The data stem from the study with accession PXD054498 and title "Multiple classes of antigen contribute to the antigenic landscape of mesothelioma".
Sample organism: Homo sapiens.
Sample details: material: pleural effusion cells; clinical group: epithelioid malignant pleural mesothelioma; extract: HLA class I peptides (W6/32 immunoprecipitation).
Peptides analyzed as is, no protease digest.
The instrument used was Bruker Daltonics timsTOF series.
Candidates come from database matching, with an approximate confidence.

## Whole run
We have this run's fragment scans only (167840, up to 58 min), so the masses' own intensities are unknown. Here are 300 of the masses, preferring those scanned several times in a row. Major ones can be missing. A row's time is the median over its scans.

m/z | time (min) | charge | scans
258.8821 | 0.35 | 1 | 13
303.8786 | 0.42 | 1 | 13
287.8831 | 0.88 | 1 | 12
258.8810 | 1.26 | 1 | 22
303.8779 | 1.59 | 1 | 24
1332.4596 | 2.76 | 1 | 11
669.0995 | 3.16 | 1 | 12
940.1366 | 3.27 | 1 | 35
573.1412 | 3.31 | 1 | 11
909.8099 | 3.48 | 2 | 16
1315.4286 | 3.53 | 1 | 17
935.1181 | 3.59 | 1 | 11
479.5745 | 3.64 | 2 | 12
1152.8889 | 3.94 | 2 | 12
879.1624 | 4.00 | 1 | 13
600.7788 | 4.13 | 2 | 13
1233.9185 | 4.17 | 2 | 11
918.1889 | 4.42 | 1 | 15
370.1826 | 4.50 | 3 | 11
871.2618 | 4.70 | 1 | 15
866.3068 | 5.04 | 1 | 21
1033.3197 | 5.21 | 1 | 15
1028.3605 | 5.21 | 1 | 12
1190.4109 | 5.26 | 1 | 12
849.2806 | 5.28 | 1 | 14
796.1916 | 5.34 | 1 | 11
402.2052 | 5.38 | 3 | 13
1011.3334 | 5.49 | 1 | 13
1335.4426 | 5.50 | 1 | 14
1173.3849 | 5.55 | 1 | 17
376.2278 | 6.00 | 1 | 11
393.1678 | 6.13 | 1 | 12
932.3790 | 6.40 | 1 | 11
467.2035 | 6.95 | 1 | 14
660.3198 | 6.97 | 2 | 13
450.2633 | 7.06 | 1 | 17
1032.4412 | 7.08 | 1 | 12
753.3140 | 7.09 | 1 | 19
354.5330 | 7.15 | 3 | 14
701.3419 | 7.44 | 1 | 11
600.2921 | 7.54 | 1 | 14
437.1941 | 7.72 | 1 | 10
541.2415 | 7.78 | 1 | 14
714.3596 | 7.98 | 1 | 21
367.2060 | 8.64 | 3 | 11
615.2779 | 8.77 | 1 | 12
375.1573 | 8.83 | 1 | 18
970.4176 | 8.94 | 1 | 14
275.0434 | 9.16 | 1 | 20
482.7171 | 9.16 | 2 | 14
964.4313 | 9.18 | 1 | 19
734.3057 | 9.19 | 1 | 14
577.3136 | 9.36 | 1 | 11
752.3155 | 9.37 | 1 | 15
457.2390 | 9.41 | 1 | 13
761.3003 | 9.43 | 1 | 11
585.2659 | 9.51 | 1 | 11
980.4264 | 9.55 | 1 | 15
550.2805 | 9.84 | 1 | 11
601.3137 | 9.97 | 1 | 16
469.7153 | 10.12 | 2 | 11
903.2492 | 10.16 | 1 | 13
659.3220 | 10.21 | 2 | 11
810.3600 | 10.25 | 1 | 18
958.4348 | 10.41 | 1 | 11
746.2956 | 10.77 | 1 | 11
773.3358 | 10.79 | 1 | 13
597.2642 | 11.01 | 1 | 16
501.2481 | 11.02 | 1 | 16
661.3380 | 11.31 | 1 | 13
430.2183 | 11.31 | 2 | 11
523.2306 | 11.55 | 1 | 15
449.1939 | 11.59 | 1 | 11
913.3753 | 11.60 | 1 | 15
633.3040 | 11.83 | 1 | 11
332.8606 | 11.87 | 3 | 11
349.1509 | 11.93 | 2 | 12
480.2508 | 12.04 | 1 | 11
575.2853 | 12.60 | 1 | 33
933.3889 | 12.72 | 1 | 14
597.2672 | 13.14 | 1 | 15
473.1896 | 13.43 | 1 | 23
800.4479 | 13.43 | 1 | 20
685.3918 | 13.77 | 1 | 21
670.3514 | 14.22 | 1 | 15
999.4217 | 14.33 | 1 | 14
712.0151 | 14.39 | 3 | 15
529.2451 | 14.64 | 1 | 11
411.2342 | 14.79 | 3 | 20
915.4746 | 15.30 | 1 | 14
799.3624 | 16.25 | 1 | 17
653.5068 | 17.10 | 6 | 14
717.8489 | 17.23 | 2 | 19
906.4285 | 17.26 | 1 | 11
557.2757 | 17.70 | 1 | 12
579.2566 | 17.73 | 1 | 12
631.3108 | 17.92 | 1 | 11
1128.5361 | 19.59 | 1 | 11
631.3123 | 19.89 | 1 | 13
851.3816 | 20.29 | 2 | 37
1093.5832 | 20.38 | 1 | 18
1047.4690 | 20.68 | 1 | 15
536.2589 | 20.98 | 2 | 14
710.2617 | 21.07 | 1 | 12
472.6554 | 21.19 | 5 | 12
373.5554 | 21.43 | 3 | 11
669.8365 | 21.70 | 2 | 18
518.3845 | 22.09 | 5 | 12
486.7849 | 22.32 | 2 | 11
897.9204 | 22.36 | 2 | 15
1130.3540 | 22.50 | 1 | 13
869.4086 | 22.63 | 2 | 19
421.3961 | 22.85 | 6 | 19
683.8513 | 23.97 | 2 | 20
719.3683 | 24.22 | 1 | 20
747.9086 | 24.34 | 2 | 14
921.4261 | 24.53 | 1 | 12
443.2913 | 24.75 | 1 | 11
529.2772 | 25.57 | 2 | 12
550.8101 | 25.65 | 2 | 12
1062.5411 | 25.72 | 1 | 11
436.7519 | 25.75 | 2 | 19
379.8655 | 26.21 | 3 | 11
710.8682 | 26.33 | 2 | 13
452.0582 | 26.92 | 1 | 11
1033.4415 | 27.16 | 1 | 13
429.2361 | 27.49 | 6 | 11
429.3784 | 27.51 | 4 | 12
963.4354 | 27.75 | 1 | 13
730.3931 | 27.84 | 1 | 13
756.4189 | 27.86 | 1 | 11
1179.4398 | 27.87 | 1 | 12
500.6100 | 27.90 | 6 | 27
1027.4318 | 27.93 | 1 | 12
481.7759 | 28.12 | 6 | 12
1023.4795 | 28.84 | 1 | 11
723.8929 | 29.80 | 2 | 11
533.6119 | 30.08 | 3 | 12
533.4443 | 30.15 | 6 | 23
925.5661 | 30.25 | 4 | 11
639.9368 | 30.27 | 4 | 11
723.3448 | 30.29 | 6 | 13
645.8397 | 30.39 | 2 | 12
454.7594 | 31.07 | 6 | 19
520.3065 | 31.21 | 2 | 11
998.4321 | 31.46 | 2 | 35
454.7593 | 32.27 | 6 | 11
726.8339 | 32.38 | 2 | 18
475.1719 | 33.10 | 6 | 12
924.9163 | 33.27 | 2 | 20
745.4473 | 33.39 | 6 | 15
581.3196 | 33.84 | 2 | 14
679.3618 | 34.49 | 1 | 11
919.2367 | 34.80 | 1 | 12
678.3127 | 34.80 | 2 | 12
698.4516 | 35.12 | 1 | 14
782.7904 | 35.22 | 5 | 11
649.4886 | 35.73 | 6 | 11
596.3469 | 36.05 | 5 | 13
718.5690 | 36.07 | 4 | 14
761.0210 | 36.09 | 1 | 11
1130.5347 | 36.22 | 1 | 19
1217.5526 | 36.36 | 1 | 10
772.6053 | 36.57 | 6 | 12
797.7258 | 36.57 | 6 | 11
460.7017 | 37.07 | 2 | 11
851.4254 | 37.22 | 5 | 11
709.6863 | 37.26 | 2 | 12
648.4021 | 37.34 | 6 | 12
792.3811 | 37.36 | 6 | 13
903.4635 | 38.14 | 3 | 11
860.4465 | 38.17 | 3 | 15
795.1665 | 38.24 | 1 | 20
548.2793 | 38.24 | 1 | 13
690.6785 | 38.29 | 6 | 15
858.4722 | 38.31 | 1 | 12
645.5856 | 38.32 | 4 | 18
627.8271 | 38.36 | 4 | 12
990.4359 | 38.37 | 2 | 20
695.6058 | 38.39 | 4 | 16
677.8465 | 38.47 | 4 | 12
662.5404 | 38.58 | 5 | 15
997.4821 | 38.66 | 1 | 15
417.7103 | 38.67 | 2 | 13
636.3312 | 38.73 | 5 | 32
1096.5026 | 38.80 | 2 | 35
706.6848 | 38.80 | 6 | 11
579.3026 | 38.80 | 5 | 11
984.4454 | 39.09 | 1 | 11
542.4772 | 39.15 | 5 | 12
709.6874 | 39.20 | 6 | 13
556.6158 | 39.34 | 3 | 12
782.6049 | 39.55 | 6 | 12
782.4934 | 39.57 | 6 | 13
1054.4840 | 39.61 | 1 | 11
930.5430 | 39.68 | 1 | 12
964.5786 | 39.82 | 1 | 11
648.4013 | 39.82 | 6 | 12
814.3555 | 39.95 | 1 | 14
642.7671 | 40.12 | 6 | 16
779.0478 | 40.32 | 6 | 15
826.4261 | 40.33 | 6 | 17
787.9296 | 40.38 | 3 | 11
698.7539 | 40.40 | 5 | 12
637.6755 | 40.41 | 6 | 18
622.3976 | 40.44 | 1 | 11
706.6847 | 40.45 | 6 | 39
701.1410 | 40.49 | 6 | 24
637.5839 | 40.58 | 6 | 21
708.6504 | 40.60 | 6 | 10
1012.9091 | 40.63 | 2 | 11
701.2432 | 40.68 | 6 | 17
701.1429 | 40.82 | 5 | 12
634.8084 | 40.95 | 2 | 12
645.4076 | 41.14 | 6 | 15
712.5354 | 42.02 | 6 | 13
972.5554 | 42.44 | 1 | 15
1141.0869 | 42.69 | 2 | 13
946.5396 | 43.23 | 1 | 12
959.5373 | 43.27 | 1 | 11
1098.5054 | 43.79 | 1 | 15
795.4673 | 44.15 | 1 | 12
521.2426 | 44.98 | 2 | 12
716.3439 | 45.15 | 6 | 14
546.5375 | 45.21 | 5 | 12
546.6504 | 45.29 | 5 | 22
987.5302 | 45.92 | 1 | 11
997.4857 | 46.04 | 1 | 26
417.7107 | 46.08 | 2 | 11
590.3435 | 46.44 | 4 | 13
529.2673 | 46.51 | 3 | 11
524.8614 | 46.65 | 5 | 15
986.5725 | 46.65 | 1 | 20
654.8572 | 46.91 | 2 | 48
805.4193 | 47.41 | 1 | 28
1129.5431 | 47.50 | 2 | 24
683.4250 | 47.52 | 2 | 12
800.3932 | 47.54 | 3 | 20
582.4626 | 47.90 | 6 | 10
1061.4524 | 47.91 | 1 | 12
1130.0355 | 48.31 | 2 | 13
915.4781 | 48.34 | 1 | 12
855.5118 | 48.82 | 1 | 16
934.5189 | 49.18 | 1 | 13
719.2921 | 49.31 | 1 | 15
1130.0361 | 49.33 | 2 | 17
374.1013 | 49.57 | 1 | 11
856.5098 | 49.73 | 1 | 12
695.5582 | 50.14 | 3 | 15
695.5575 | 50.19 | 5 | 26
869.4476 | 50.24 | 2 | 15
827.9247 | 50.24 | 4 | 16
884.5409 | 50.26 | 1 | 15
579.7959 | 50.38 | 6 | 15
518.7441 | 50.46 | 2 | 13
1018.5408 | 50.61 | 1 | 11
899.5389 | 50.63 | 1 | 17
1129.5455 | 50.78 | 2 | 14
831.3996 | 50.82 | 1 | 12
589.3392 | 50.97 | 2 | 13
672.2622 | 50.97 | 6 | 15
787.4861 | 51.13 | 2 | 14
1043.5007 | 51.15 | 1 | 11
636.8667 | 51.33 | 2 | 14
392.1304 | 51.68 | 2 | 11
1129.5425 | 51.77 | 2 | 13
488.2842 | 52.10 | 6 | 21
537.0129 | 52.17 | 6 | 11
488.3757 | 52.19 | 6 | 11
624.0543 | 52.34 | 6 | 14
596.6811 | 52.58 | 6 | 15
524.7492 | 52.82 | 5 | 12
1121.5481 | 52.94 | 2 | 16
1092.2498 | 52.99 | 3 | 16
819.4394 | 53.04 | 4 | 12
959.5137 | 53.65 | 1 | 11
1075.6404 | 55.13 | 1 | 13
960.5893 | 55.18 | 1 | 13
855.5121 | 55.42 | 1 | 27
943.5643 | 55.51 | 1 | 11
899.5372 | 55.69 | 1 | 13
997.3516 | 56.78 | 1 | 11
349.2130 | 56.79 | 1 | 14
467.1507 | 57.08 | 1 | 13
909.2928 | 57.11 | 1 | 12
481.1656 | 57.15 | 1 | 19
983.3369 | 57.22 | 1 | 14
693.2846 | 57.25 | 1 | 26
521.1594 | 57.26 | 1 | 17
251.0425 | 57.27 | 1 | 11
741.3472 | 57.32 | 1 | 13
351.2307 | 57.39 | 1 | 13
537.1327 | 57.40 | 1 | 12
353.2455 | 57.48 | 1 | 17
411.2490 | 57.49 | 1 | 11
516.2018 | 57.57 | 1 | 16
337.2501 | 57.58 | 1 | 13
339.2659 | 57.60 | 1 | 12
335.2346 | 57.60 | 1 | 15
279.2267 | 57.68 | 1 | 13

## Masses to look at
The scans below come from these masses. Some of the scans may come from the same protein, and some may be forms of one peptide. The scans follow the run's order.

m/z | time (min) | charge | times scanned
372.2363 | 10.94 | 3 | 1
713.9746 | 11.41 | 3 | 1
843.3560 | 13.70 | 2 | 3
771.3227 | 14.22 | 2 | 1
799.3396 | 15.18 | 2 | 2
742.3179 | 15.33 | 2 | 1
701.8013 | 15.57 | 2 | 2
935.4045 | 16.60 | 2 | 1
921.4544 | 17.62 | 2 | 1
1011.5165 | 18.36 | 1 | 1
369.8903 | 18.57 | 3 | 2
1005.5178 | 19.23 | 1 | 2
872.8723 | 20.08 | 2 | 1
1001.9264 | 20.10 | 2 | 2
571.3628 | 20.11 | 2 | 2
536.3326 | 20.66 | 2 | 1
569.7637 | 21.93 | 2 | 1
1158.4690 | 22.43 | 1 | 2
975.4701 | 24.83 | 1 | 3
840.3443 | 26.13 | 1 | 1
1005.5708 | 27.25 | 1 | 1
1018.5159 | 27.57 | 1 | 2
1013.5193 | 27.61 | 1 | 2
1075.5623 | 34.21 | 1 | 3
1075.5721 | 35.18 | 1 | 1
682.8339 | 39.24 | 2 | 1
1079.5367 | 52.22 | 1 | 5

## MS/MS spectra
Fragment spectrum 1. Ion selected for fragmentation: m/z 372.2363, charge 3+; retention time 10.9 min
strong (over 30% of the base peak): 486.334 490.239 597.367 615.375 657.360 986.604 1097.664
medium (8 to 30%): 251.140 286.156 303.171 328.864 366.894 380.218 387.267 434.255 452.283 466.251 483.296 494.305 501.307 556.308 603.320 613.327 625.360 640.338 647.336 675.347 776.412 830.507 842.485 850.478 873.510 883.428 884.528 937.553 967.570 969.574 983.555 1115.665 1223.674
Interpretation: KRSKEVRVL - 0.98
Fragment matches: 486.334 (y(4)); 615.375 (y(5)); 986.604 (y(8)); 597.367 (y(5)-H2O); 483.296 (b(4)-NH3); 434.255 (b(7)-NH3++); 969.574 (y(8)-NH3); 884.528 (b(7)); 387.267 (y(3)); 830.507 (y(7))

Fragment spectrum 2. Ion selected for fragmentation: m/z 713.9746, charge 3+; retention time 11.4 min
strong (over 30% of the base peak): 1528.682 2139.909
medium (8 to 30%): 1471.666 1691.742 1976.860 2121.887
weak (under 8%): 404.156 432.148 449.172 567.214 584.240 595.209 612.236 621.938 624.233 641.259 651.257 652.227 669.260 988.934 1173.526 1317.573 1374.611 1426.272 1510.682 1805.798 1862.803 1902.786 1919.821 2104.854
Interpretation: YGGGNYGPGGSGGSGGYGGRSRY - 0.90
Fragment matches: 2139.909 (prec); 1528.682 (y(17)); 1471.666 (y(16)); 1976.860 (y(22)); 1691.742 (y(18)); 1919.821 (y(21)); 612.236 (b(6)); 595.209 (b(6)-NH3); 1862.803 (y(20)); 432.148 (b(5)-NH3); 1805.798 (y(19)); 1902.786 (y(21)-NH3); 584.240 (a(6)); 669.260 (b(7)); 652.227 (b(7)-NH3); 1173.526 (y(12)); 1374.611 (y(15)); 1510.682 (y(17)-H2O); 651.257 (b(7)-H2O); 449.172 (b(5)); 641.259 (a(7)); 988.934 (y(22)++); 1317.573 (y(14))

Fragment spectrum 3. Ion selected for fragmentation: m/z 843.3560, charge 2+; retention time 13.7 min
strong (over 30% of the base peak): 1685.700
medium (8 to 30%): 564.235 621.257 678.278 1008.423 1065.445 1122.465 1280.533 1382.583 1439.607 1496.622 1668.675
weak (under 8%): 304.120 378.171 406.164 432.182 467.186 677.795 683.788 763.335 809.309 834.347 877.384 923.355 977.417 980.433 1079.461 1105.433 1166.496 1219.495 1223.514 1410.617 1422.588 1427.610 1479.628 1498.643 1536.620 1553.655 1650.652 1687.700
Interpretation: SGNFGGSRNMGGPYGGGN - 0.99
Fragment matches: 1685.700 (prec); 1122.465 (b(12)); 1382.583 (b(14)); 678.278 (y(8)); 1008.423 (b(10)); 1439.607 (b(15)); 564.235 (y(6)); 621.257 (y(7)); 1065.445 (b(11)); 1280.533 (y(14)); 1496.622 (b(16)); 1553.655 (b(17)); 1536.620 (b(17)-NH3); 1427.610 (y(15)); 877.384 (b(9)); 763.335 (b(8)); 1422.588 (b(15)-NH3); 1223.514 (y(13)); 1219.495 (b(13)); 809.309 (y(9)); 834.347 (prec-H2O++); 304.120 (y(4)); 1105.433 (b(12)-NH3); 1079.461 (y(11)); 923.355 (y(10)); 1166.496 (y(12)); 406.164 (b(4)); 980.433 (a(10)); 378.171 (a(4)); 432.182 (internal PYGGG); 467.186 (y(5))

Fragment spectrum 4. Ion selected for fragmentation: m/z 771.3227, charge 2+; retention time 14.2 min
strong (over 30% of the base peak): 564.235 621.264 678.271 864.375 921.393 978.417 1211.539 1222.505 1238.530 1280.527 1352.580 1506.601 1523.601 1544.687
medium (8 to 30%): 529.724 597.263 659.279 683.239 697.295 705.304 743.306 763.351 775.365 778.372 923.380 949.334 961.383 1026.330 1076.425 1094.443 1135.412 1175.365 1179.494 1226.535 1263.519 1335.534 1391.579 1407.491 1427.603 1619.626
Compared with scan 3, this peptide measures about 144.07 Da lighter. The peaks in common include that scan's y(6), y(7), y(8), y(14) and y(15). Shifted by that mass: that scan's b(10) to 864.375 (b(8) here), b(11) to 921.393 (b(9) here), b(12) to 978.417 (b(10) here), b(14) to 1238.530 (b(12) here), b(16) to 1352.580 (b(14) here).
Interpretation: NFGGSRNMGGPYGGGN - 0.99
Fragment matches: 564.235 (y(6)); 978.417 (b(10)); 1280.527 (y(14)); 864.375 (b(8)); 621.264 (y(7)); 678.271 (y(8)); 921.393 (b(9)); 1238.530 (b(12)); 1352.580 (b(14)); 961.383 (b(10)-NH3); 705.304 (b(15)++); 923.380 (y(10)); 1263.519 (y(14)-NH3); 1427.603 (y(15)); 1391.579 (b(15)-H2O); 1335.534 (b(14)-NH3); 529.724 (b(11)-NH3++)

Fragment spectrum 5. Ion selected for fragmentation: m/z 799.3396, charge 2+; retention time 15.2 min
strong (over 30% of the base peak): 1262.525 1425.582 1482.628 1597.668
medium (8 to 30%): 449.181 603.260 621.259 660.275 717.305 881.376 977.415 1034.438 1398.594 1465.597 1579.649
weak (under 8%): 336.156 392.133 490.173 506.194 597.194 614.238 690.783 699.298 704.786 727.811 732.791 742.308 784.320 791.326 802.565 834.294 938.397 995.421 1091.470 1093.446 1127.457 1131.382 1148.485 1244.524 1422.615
Interpretation: GGSRNMGGPYGGGNYGP - 0.99
Fragment matches: 1597.668 (prec); 1425.582 (b(15)); 1482.628 (b(16)); 1262.525 (b(14)); 977.415 (b(10)); 1465.597 (b(16)-NH3); 603.260 (b(6)); 717.305 (b(8)); 881.376 (y(9)); 1034.438 (b(11)); 660.275 (b(7)); 621.259 (y(7)); 742.308 (y(15)++); 1148.485 (b(13)); 1091.470 (b(12)); 704.786 (b(15)-NH3++); 995.421 (y(11)); 732.791 (b(16)-H2O++); 1244.524 (b(14)-H2O); 938.397 (y(10)); 784.320 (y(8)); 336.156 (y(3)); 699.298 (b(8)-H2O)

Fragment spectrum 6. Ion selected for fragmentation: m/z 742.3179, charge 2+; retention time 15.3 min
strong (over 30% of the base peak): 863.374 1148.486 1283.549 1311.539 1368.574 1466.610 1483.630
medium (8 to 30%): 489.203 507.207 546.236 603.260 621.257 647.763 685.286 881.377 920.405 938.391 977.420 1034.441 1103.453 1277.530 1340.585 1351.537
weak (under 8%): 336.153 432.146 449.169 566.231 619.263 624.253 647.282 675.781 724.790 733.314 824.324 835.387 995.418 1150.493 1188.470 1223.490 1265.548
Relative to scan 5, this peptide measures about 114.04 Da lighter. Recurring here: scan 5's y(3), y(7), y(9), y(10) and y(11). Moved by the same mass: that scan's b(7) to 546.236 (b(5) here), b(8) to 603.260 (b(6) here), b(10) to 863.374 (b(8) here), b(11) to 920.405 (b(9) here), b(12) to 977.420 (b(10) here).
Interpretation: SRNMGGPYGGGNYGP - 0.99
Fragment matches: 1311.539 (b(13)); 1483.630 (prec); 1148.486 (b(12)); 1368.574 (b(14)); 863.374 (b(8)); 1283.549 (a(13)); 1351.537 (b(14)-NH3); 603.260 (b(6)); 920.405 (b(9)); 621.257 (y(7)); 546.236 (b(5)); 1034.441 (b(11)); 489.203 (b(10)++); 647.763 (b(13)-NH3++); 938.391 (y(10)); 881.377 (y(9)); 1340.585 (a(14)); 977.420 (b(10)); 507.207 (y(5)); 647.282 (b(13)-H2O++); 566.231 (b(12)-NH3++); 733.314 (prec-H2O++); 336.153 (y(3)); 835.387 (a(8)); 995.418 (y(11)); 1223.490 (y(13)-NH3); 675.781 (b(14)-H2O++)

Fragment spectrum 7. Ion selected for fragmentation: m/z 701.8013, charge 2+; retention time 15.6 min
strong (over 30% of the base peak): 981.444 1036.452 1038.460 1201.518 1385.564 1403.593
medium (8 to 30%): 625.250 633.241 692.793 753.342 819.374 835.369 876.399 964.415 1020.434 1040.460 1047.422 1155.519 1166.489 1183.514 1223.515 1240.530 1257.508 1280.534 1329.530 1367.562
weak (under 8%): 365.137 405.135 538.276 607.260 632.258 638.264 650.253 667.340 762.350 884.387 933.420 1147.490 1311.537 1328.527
Interpretation: SNYGPMKSGNFGGS - 0.99
Fragment matches: 1038.460 (y(11)); 981.444 (y(10)); 1201.518 (y(12)); 1036.452 (b(10)); 1183.514 (b(11)); 753.342 (y(8)); 1020.434 (y(11)-H2O); 692.793 (prec-H2O++); 625.250 (y(7)); 1280.534 (b(13)-NH3); 1240.530 (b(12)); 1166.489 (b(11)-NH3); 1155.519 (a(11)); 964.415 (y(10)-NH3); 1223.515 (b(12)-NH3); 884.387 (y(9)); 365.137 (b(3)); 650.253 (b(6)); 405.135 (b(4)-NH3)

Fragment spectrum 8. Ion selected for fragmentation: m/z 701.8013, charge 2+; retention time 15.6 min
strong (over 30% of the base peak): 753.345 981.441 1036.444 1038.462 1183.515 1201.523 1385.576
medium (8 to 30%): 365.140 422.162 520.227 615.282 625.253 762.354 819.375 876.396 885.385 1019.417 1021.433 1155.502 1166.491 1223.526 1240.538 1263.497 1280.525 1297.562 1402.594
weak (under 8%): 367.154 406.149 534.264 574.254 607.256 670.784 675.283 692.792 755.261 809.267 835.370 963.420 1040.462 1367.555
The same precursor as scan 7 and at about the same time. Recurring here: scan 7's b(10), b(11), b(12), y(7), y(8), y(10), y(11) and y(12).
Interpretation: SNYGPMKSGNFGGS - 0.99
Fragment matches: 1038.462 (y(11)); 981.441 (y(10)); 1201.523 (y(12)); 1183.515 (b(11)); 1036.444 (b(10)); 753.345 (y(8)); 1402.594 (prec); 1021.433 (y(11)-NH3); 1019.417 (b(10)-NH3); 1223.526 (b(12)-NH3); 1166.491 (b(11)-NH3); 365.140 (b(3)); 1280.525 (b(13)-NH3); 1155.502 (a(11)); 625.253 (y(7)); 1240.538 (b(12)); 1297.562 (b(13)); 422.162 (b(4)); 615.282 (internal PMKSGN); 692.792 (prec-H2O++); 367.154 (y(4)); 963.420 (y(10)-H2O)

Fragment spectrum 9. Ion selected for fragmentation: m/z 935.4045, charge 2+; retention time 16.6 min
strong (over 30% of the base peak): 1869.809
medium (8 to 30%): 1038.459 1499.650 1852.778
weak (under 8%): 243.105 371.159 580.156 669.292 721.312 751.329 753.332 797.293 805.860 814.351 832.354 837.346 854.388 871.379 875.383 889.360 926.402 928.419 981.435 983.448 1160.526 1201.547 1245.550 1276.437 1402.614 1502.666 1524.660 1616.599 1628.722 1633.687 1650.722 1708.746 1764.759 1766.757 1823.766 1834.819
Against scan 7, this peptide measures about 467.21 Da heavier. The peaks in common include that scan's y(8), y(10) and y(11). Moved by the same mass: that scan's b(3) to 832.354 (b(7) here), b(11) to 1650.722 (b(15) here).
Interpretation: NQQPSNYGPMKSGNFGGS - 0.99
Fragment matches: 1869.809 (prec); 1499.650 (y(15)); 1038.459 (y(11)); 814.351 (y(16)++); 371.159 (b(3)); 981.435 (y(10)); 832.354 (b(7)); 805.860 (y(16)-NH3++); 926.402 (prec-H2O++); 1650.722 (b(15)); 1201.547 (y(12)); 669.292 (b(6)); 854.388 (b(16)++); 1245.550 (b(11)); 1633.687 (b(15)-NH3); 1764.759 (b(17)); 889.360 (b(8)); 243.105 (b(2)); 753.332 (y(8)); 871.379 (b(8)-H2O); 1402.614 (y(14))

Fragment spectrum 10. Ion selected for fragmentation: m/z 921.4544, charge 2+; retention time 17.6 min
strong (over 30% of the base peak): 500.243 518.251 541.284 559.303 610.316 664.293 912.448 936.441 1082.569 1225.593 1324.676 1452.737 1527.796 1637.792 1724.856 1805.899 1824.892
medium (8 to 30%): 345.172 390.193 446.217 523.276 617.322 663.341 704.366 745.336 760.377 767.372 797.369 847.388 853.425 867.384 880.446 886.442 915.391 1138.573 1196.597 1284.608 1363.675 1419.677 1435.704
Interpretation: TTAATLSNKSYSVQGQSV - 0.99
Fragment matches: 1637.792 (b(16)); 1324.676 (b(13)); 1724.856 (b(17)); 500.243 (y(5)-H2O); 1225.593 (b(12)); 912.448 (prec-H2O++); 518.251 (y(5)); 1452.737 (b(14)); 559.303 (b(6)); 541.284 (b(6)-H2O); 1082.569 (y(10)); 936.441 (y(9)-H2O); 760.377 (b(8)); 617.322 (y(6)); 1138.573 (b(11)); 867.384 (y(8)); 446.217 (b(5)); 1196.597 (y(11)); 704.366 (y(7)); 390.193 (y(4)); 345.172 (b(4)); 1435.704 (b(14)-NH3)

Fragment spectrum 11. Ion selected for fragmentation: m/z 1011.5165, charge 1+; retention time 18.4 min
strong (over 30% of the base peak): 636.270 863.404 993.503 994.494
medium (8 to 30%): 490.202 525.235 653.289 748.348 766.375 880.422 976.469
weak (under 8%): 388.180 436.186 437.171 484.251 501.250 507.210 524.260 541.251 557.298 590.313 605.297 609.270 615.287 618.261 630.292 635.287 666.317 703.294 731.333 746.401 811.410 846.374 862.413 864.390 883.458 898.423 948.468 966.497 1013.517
Interpretation: QHSTAQLNL - 0.99
Fragment matches: 994.494 (prec-NH3); 993.503 (prec-H2O); 863.404 (b(8)-NH3); 636.270 (b(6)-NH3); 766.375 (b(7)); 880.422 (b(8)); 653.289 (b(6)); 525.235 (b(5)); 437.171 (b(4)-NH3); 746.401 (y(7)); 388.180 (internal STAQ); 635.287 (b(6)-H2O); 862.413 (b(8)-H2O); 883.458 (y(8)); 436.186 (b(4)-H2O)

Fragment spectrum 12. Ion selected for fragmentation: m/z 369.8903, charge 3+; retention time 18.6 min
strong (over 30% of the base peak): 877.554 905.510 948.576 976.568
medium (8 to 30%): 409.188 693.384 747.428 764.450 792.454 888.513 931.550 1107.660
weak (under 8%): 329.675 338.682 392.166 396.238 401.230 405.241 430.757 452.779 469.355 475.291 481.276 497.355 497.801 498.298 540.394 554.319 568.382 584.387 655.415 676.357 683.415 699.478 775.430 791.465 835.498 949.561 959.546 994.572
Interpretation: HRDKRVLAL - 0.90
Fragment matches: 948.576 (a(8)); 976.568 (b(8)); 1107.660 (prec); 693.384 (b(5)); 409.188 (b(3)); 764.450 (a(6)); 888.513 (b(7)-NH3); 792.454 (b(6)); 775.430 (b(6)-NH3); 959.546 (b(8)-NH3); 497.355 (internal KRVL); 338.682 (b(5)-NH3++); 699.478 (y(6)); 676.357 (b(5)-NH3); 392.166 (b(3)-NH3)

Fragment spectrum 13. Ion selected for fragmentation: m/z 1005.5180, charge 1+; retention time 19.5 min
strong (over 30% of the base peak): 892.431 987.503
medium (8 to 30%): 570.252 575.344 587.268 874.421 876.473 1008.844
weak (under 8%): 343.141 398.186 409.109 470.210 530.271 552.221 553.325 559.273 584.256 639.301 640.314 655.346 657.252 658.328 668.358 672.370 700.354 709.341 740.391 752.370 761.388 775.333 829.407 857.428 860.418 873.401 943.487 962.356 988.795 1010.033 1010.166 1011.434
Interpretation: EVSDRISSL - 0.99
Fragment matches: 987.503 (prec-H2O); 575.344 (y(5)); 587.268 (b(5)); 570.252 (b(5)-NH3); 874.421 (b(8)); 876.473 (y(8)); 700.354 (b(6)); 672.370 (y(6)-H2O); 559.273 (a(5))

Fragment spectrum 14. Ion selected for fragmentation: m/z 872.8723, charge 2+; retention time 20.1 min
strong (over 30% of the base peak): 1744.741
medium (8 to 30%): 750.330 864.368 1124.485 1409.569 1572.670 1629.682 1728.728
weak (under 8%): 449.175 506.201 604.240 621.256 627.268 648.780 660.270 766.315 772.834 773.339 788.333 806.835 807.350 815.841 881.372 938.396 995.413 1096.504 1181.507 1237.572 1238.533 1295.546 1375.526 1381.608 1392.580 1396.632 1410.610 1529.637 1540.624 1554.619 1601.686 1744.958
Compared with scan 5, this peptide measures about 147.07 Da heavier. Shared peaks include that scan's y(7), y(9), y(10) and y(11). Moved by the same mass: that scan's b(6) to 750.330 (b(7) here), b(7) to 807.350 (b(8) here), b(8) to 864.368 (b(9) here), b(10) to 1124.485 (b(11) here), b(11) to 1181.507 (b(12) here).
Interpretation: FGGSRNMGGPYGGGNYGP - 0.99
Fragment matches: 1744.741 (prec); 1572.670 (b(16)); 1629.682 (b(17)); 864.368 (b(9)); 1409.569 (b(15)); 1124.485 (b(11)); 750.330 (b(7)); 807.350 (b(8)); 938.396 (y(10)); 1181.507 (b(12)); 881.372 (y(9)); 621.256 (y(7)); 1540.624 (y(16)); 1238.533 (b(13)); 995.413 (y(11)); 1554.619 (b(16)-H2O); 1392.580 (b(15)-NH3); 1601.686 (a(17)); 806.835 (b(17)-NH3++); 1381.608 (a(15)); 1295.546 (b(14)); 604.240 (y(7)-NH3); 1096.504 (a(11))

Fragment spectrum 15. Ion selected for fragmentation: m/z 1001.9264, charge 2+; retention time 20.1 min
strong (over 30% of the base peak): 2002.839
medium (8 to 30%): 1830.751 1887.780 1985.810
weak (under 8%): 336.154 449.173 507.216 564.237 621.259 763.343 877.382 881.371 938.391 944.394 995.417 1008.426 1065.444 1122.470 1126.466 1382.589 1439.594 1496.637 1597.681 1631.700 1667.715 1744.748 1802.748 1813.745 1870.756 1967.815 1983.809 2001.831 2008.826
Against scan 14, the neutral mass is about 258.11 Da heavier. The peaks in common include scan 14's y(7), y(9), y(10) and y(11). Moved by the same mass: that scan's b(7) to 1008.426 (b(10) here), b(8) to 1065.444 (b(11) here), b(9) to 1122.470 (b(12) here), b(11) to 1382.589 (b(14) here), b(12) to 1439.594 (b(15) here).
Interpretation: SGNFGGSRNMGGPYGGGNYGP - 0.99
Fragment matches: 2002.839 (prec); 1830.751 (b(19)); 1887.780 (b(20)); 621.259 (y(7)); 1008.426 (b(10)); 1813.745 (b(19)-NH3); 881.371 (y(9)); 1122.470 (b(12)); 1802.748 (a(19)); 1667.715 (b(18)); 995.417 (y(11)); 1870.756 (b(20)-NH3); 1065.444 (b(11)); 1382.589 (b(14)); 938.391 (y(10)); 1439.594 (b(15)); 763.343 (b(8)); 944.394 (b(20)++); 1597.681 (y(17)); 877.382 (b(9)); 564.237 (y(6)); 1744.748 (y(18)); 1496.637 (b(16)); 336.154 (y(3)); 507.216 (y(5)); 1126.466 (y(12))

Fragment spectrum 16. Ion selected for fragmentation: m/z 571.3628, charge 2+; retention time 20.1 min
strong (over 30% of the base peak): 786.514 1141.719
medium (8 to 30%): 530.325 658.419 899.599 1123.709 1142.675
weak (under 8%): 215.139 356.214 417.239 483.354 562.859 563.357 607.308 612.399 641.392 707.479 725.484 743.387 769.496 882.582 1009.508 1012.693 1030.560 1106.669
Interpretation: EIIKKLIER - 0.99
Fragment matches: 1141.719 (prec); 786.514 (y(6)); 658.419 (y(5)); 899.599 (y(7)); 530.325 (y(4)); 1012.693 (y(8)); 417.239 (y(3)); 612.399 (b(5)); 215.139 (a(2)); 725.484 (b(6)); 483.354 (internal IIKK); 562.859 (prec-NH3++); 882.582 (y(7)-NH3); 641.392 (y(5)-NH3); 769.496 (y(6)-NH3); 356.214 (b(3)); 707.479 (b(6)-H2O)

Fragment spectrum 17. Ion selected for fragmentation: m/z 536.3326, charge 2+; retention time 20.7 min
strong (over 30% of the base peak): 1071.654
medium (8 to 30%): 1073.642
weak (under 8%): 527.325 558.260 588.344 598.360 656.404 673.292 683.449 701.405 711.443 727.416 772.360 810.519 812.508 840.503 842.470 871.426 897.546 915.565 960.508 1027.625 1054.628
Interpretation: TLIRNIVSR - 0.90
Fragment matches: 1071.654 (prec); 840.503 (y(7)-NH3); 727.416 (y(6)-NH3); 588.344 (y(5)); 711.443 (b(6)); 897.546 (b(8)); 810.519 (b(7)); 683.449 (a(6)); 527.325 (prec-H2O++); 598.360 (b(5))

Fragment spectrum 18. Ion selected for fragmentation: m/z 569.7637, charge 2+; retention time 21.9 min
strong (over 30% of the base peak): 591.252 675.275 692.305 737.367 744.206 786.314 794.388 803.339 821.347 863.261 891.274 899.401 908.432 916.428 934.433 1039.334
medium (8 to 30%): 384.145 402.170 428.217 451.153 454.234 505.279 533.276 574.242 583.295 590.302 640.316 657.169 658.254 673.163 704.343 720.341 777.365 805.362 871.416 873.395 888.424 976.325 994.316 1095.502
Interpretation: ETNGPGHQLW - 0.99
Fragment matches: 803.339 (b(8)-H2O); 737.367 (y(6)); 794.388 (y(7)); 908.432 (y(8)); 934.433 (b(9)); 821.347 (b(8)); 916.428 (b(9)-H2O); 675.275 (b(7)-H2O); 720.341 (y(6)-NH3); 640.316 (y(5)); 777.365 (y(7)-NH3); 384.145 (b(4)-H2O); 583.295 (y(4)); 533.276 (internal PGHQL)

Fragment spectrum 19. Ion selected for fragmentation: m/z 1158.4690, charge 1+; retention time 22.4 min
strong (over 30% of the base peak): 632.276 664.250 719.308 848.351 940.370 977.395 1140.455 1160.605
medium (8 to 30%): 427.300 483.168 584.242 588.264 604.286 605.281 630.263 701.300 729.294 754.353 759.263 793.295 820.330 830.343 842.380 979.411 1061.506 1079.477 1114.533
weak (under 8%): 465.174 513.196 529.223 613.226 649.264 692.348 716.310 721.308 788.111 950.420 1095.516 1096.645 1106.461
Interpretation: FAFEHSEEY - 0.99
Fragment matches: 664.250 (y(5)); 977.395 (b(8)); 632.276 (b(5)); 1140.455 (prec-H2O); 848.351 (b(7)); 719.308 (b(6)); 940.370 (y(7)); 793.295 (y(6)); 830.343 (b(7)-H2O); 701.300 (b(6)-H2O); 604.286 (a(5))

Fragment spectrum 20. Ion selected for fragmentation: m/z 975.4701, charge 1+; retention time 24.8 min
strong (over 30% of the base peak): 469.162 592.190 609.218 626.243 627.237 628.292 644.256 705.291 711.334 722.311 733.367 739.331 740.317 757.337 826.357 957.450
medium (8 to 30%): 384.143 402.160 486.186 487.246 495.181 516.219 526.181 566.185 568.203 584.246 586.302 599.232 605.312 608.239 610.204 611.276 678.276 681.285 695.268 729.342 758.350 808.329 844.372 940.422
Interpretation: NQQDGTLSL - 0.99
Fragment matches: 626.243 (b(6)-H2O); 740.317 (b(7)-NH3); 644.256 (b(6)); 826.357 (b(8)-H2O); 733.367 (y(7)); 627.237 (b(6)-NH3); 757.337 (b(7)); 739.331 (b(7)-H2O); 957.450 (prec-H2O); 469.162 (b(4)-NH3); 605.312 (y(6)); 844.372 (b(8)); 758.350 (b(7) isotope); 729.342 (a(7)); 486.186 (b(4)); 402.160 (internal QDGT); 526.181 (b(5)-NH3)

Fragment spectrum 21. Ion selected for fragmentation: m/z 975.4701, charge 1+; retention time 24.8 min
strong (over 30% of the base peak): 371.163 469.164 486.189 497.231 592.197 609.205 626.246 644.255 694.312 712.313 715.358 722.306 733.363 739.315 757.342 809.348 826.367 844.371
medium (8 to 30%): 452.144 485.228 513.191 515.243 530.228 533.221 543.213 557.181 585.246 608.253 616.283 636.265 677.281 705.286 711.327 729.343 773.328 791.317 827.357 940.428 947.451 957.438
Same precursor as scan 20 and at about the same time. Shared peaks include that scan's b(4), b(6), b(7), b(8) and y(7).
Interpretation: NQQDGTLSL - 0.99
Fragment matches: 626.246 (b(6)-H2O); 644.255 (b(6)); 826.367 (b(8)-H2O); 486.189 (b(4)); 733.363 (y(7)); 757.342 (b(7)); 844.371 (b(8)); 371.163 (b(3)); 715.358 (y(7)-H2O); 469.164 (b(4)-NH3); 543.213 (b(5)); 729.343 (a(7)); 827.357 (b(8)-H2O isotope)

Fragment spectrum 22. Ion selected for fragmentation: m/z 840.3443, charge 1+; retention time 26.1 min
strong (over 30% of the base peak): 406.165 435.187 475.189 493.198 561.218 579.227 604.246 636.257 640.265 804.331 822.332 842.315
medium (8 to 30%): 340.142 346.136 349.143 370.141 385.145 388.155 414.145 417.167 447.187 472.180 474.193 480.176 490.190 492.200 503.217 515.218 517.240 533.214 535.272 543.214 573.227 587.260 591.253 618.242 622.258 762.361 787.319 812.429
Interpretation: AEFSGSGW - 0.99
Fragment matches: 640.265 (y(6)); 822.332 (prec-H2O); 493.198 (y(5)); 475.189 (y(5)-H2O); 636.257 (b(7)); 435.187 (b(4)); 561.218 (b(6)-H2O); 406.165 (y(4)); 579.227 (b(6)); 474.193 (b(5)-H2O); 618.242 (b(7)-H2O); 349.143 (y(3)); 388.155 (y(4)-H2O); 492.200 (b(5)); 622.258 (y(6)-H2O); 417.167 (b(4)-H2O)

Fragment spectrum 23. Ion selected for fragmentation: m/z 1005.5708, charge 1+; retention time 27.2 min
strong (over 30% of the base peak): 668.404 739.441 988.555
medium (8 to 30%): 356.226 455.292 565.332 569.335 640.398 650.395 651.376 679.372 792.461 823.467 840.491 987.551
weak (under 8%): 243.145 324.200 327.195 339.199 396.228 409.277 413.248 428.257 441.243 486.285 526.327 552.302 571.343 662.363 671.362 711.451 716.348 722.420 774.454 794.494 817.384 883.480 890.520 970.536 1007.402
Interpretation: NVINKVATF - 0.99
Fragment matches: 668.404 (b(6)); 739.441 (b(7)); 988.555 (prec-NH3); 840.491 (b(8)); 679.372 (y(6)); 651.376 (b(6)-NH3); 565.332 (y(5)); 987.551 (prec-H2O); 823.467 (b(8)-NH3); 455.292 (internal VINK); 569.335 (b(5)); 650.395 (b(6)-H2O); 792.461 (y(7)); 356.226 (internal INK); 552.302 (b(5)-NH3); 441.243 (b(4)); 243.145 (internal NK); 722.420 (b(7)-NH3); 327.195 (b(3)); 711.451 (a(7)); 413.248 (a(4)); 774.454 (y(7)-H2O)

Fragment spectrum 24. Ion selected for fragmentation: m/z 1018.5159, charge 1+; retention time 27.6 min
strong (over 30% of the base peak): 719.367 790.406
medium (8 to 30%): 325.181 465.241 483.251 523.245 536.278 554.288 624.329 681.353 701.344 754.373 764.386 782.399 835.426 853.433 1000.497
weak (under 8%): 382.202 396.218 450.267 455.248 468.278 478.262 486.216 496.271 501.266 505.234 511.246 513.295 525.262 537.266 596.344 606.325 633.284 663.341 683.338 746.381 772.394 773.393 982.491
Interpretation: EVAPVQGTAF - 0.99
Fragment matches: 719.367 (y(7)); 790.406 (y(8)); 523.245 (y(5)); 624.329 (b(6)); 554.288 (internal PVQGTA); 782.399 (b(8)); 853.433 (b(9)); 325.181 (internal PVQ); 835.426 (b(9)-H2O); 681.353 (b(7)); 483.251 (internal PVQGT); 764.386 (b(8)-H2O); 1000.497 (prec-H2O); 396.218 (internal APVQ); 505.234 (y(5)-H2O); 478.262 (b(5)-H2O); 496.271 (b(5)); 606.325 (b(6)-H2O); 596.344 (a(6)); 382.202 (internal PVQG); 468.278 (a(5)); 663.341 (b(7)-H2O); 772.394 (y(8)-H2O)

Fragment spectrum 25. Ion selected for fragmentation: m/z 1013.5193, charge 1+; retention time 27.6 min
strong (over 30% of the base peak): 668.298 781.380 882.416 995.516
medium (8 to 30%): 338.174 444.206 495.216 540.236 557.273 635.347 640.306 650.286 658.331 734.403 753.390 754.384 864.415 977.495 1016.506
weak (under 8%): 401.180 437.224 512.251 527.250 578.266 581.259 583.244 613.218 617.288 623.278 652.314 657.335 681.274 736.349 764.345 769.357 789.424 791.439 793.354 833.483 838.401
Interpretation: SHLSDQLTL - 0.99
Fragment matches: 781.380 (b(7)); 668.298 (b(6)); 882.416 (b(8)); 995.516 (prec-H2O); 540.236 (b(5)); 650.286 (b(6)-H2O); 753.390 (a(7)); 864.415 (b(8)-H2O); 658.331 (y(6)-H2O); 444.206 (internal LSDQ); 640.306 (a(6)); 338.174 (b(3)); 754.384 (a(7) isotope); 789.424 (y(7)); 764.345 (b(7)-NH3)

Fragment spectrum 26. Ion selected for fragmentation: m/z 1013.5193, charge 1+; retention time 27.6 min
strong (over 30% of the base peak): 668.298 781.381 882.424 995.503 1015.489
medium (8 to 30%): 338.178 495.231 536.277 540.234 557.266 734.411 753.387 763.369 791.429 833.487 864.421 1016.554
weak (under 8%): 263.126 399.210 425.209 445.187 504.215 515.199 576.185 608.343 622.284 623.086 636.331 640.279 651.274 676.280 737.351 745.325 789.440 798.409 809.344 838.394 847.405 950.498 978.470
The same precursor as scan 25 and at about the same time. The peaks in common include that scan's b(3), b(5), b(6), b(7), b(8) and y(7).
Interpretation: SHLSDQLTL - 0.99
Fragment matches: 781.381 (b(7)); 668.298 (b(6)); 995.503 (prec-H2O); 882.424 (b(8)); 864.421 (b(8)-H2O); 753.387 (a(7)); 540.234 (b(5)); 763.369 (b(7)-H2O); 338.178 (b(3)); 789.440 (y(7)); 425.209 (b(4)); 651.274 (b(6)-NH3)

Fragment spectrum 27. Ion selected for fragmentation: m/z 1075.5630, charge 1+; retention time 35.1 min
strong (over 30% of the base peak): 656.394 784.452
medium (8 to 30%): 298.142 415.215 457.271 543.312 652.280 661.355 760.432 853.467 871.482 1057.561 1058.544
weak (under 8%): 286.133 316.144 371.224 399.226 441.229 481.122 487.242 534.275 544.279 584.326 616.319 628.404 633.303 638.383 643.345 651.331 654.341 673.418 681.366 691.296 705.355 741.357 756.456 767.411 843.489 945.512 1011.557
Interpretation: DSIVKIQSW - 0.99
Fragment matches: 656.394 (b(6)); 784.452 (b(7)); 1058.544 (prec-NH3); 871.482 (b(8)); 661.355 (y(5)); 415.215 (b(4)); 760.432 (y(6)); 543.312 (b(5)); 457.271 (internal KIQS); 853.467 (b(8)-H2O); 1057.561 (prec-H2O); 316.144 (b(3)); 638.383 (b(6)-H2O); 643.345 (y(5)-H2O); 843.489 (a(8)); 628.404 (a(6)); 756.456 (a(7))

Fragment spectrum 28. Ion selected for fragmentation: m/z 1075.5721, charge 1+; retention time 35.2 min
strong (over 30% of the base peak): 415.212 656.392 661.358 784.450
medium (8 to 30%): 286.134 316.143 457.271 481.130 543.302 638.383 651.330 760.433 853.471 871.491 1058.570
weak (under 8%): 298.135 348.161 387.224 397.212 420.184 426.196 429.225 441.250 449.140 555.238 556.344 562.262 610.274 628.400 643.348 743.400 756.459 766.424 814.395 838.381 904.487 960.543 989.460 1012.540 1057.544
Same precursor as scan 27 and at about the same time. Recurring here: scan 27's b(3), b(4), b(5), b(6), b(7), b(8), y(5) and y(6).
Interpretation: DSIVKIQSW - 0.99
Fragment matches: 656.392 (b(6)); 784.450 (b(7)); 661.358 (y(5)); 415.212 (b(4)); 871.491 (b(8)); 853.471 (b(8)-H2O); 638.383 (b(6)-H2O); 1058.570 (prec-NH3); 760.433 (y(6)); 543.302 (b(5)); 316.143 (b(3)); 457.271 (internal KIQS); 756.459 (a(7)); 628.400 (a(6)); 766.424 (b(7)-H2O); 960.543 (y(8)); 643.348 (y(5)-H2O); 387.224 (a(4)); 397.212 (b(4)-H2O); 743.400 (y(6)-NH3); 1057.544 (prec-H2O); 420.184 (y(3))

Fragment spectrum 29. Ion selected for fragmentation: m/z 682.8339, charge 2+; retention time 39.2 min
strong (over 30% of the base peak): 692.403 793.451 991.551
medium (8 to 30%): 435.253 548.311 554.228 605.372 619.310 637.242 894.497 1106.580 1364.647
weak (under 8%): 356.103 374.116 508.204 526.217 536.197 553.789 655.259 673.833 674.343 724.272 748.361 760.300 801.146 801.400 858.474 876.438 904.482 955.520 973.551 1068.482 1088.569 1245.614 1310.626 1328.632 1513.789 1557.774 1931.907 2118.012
Interpretation: EEDPTTSGIRLF - 0.99
Fragment matches: 991.551 (y(9)); 692.403 (y(6)); 793.451 (y(7)); 605.372 (y(5)); 894.497 (y(8)); 1106.580 (y(10)); 1364.647 (prec); 1068.482 (b(10)-H2O); 553.789 (y(10)++); 356.103 (b(3)-H2O); 1088.569 (y(10)-H2O); 374.116 (b(3)); 674.343 (prec-H2O++ isotope); 760.300 (b(7)); 673.833 (prec-H2O++)

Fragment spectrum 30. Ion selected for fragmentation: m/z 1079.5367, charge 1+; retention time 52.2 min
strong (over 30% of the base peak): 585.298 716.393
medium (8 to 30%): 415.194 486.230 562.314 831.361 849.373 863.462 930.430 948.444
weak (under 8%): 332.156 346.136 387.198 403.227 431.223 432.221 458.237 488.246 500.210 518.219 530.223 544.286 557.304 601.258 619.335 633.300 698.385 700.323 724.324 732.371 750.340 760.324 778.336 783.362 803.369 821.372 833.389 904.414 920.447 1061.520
Interpretation: DTFPGPYAVL - 0.99
Fragment matches: 716.393 (y(7)); 585.298 (internal PGPYAV); 486.230 (internal PGPYA); 849.373 (b(8)); 863.462 (y(8)); 562.314 (y(5)); 948.444 (b(9)); 415.194 (internal PGPY); 831.361 (b(8)-H2O); 930.430 (b(9)-H2O); 778.336 (b(7)); 821.372 (a(8)); 431.223 (internal PYAV); 1061.520 (prec-H2O); 518.219 (b(5)); 332.156 (internal PYA); 500.210 (b(5)-H2O); 760.324 (b(7)-H2O); 920.447 (a(9)); 619.335 (y(6)); 750.340 (a(7)); 432.221 (internal PYAV isotope)

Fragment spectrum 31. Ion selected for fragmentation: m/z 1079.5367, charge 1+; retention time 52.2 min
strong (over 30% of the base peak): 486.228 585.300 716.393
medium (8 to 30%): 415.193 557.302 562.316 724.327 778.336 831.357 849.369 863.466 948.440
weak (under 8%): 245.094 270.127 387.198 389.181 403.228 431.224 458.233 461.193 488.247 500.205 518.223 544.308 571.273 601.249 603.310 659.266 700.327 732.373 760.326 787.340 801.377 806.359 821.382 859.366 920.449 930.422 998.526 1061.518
Same precursor as scan 30 and at about the same time. Recurring here: scan 30's b(5), b(7), b(8), b(9), y(5), y(7) and y(8).
Interpretation: DTFPGPYAVL - 0.99
Fragment matches: 716.393 (y(7)); 585.300 (internal PGPYAV); 486.228 (internal PGPYA); 863.466 (y(8)); 948.440 (b(9)); 415.193 (internal PGPY); 562.316 (y(5)); 849.369 (b(8)); 778.336 (b(7)); 831.357 (b(8)-H2O); 431.224 (internal PYAV); 930.422 (b(9)-H2O); 760.326 (b(7)-H2O); 821.382 (a(8)); 461.193 (b(4)); 1061.518 (prec-H2O); 518.223 (b(5)); 920.449 (a(9)); 500.205 (b(5)-H2O); 389.181 (internal GPYA)

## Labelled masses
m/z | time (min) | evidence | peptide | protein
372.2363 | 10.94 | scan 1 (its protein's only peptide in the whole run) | KRSKEVRVL | RGL4 (rests on one peptide)
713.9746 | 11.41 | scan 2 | YGGGNYGPGGSGGSGGYGGRSRY | HNRNPA2B1
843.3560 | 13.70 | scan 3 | SGNFGGSRNMGGPYGGGN | HNRNPA2B1
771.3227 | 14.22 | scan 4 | NFGGSRNMGGPYGGGN | HNRNPA2B1
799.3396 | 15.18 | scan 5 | GGSRNMGGPYGGGNYGP | HNRNPA2B1
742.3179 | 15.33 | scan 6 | SRNMGGPYGGGNYGP | HNRNPA2B1
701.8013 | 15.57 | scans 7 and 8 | SNYGPMKSGNFGGS | HNRNPA2B1
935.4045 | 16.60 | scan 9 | NQQPSNYGPMKSGNFGGS | HNRNPA2B1
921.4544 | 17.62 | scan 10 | TTAATLSNKSYSVQGQSV | MON2
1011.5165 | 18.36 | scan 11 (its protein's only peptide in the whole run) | QHSTAQLNL | ZBTB1 (rests on one peptide)
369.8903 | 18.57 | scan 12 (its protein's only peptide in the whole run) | HRDKRVLAL | SPIN4 (rests on one peptide)
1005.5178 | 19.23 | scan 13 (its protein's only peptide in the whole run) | EVSDRISSL | BCR (rests on one peptide)
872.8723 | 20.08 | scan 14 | FGGSRNMGGPYGGGNYGP | HNRNPA2B1
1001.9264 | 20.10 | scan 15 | SGNFGGSRNMGGPYGGGNYGP | HNRNPA2B1
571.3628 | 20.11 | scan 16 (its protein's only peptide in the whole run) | EIIKKLIER | KAT2A (or a close relative) (rests on one peptide)
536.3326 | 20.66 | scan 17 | TLIRNIVSR | ANXA8 (or a close relative)
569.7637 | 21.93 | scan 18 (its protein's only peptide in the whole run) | ETNGPGHQLW | ATR (rests on one peptide)
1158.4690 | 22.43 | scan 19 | FAFEHSEEY | TCF25
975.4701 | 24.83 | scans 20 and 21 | NQQDGTLSL | EMC10
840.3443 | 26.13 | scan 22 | AEFSGSGW | CLEC4M
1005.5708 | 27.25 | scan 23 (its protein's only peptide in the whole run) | NVINKVATF | UBR1 (rests on one peptide)
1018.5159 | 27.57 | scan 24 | EVAPVQGTAF | GALM
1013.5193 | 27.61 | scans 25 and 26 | SHLSDQLTL | EMC10
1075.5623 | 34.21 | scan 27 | DSIVKIQSW | IQGAP2
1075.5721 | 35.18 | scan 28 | DSIVKIQSW | IQGAP2
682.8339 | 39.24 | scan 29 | EEDPTTSGIRLF | CLEC4M
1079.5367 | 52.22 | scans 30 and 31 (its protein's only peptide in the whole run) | DTFPGPYAVL | HLX (rests on one peptide)

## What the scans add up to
- Scans 2, 3, 4, 5, 6, 7, 8, 9, 14 and 15: 9 peptides of Heterogeneous nuclear ribonucleoproteins A2/B1 (HNRNPA2B1, P22626). These scans cover residues 307-353 of its 353 residues.
- Scans 20, 21, 25 and 26: 2 peptides of ER membrane protein complex subunit 10 (EMC10, Q5UCC4). These scans cover residues 77-85 and 140-148 of its 262 residues.
- Scans 22 and 29: 2 peptides of C-type lectin domain family 4 member M (CLEC4M, Q9H2X3). These scans cover residues 16-27 and 369-376 of its 399 residues.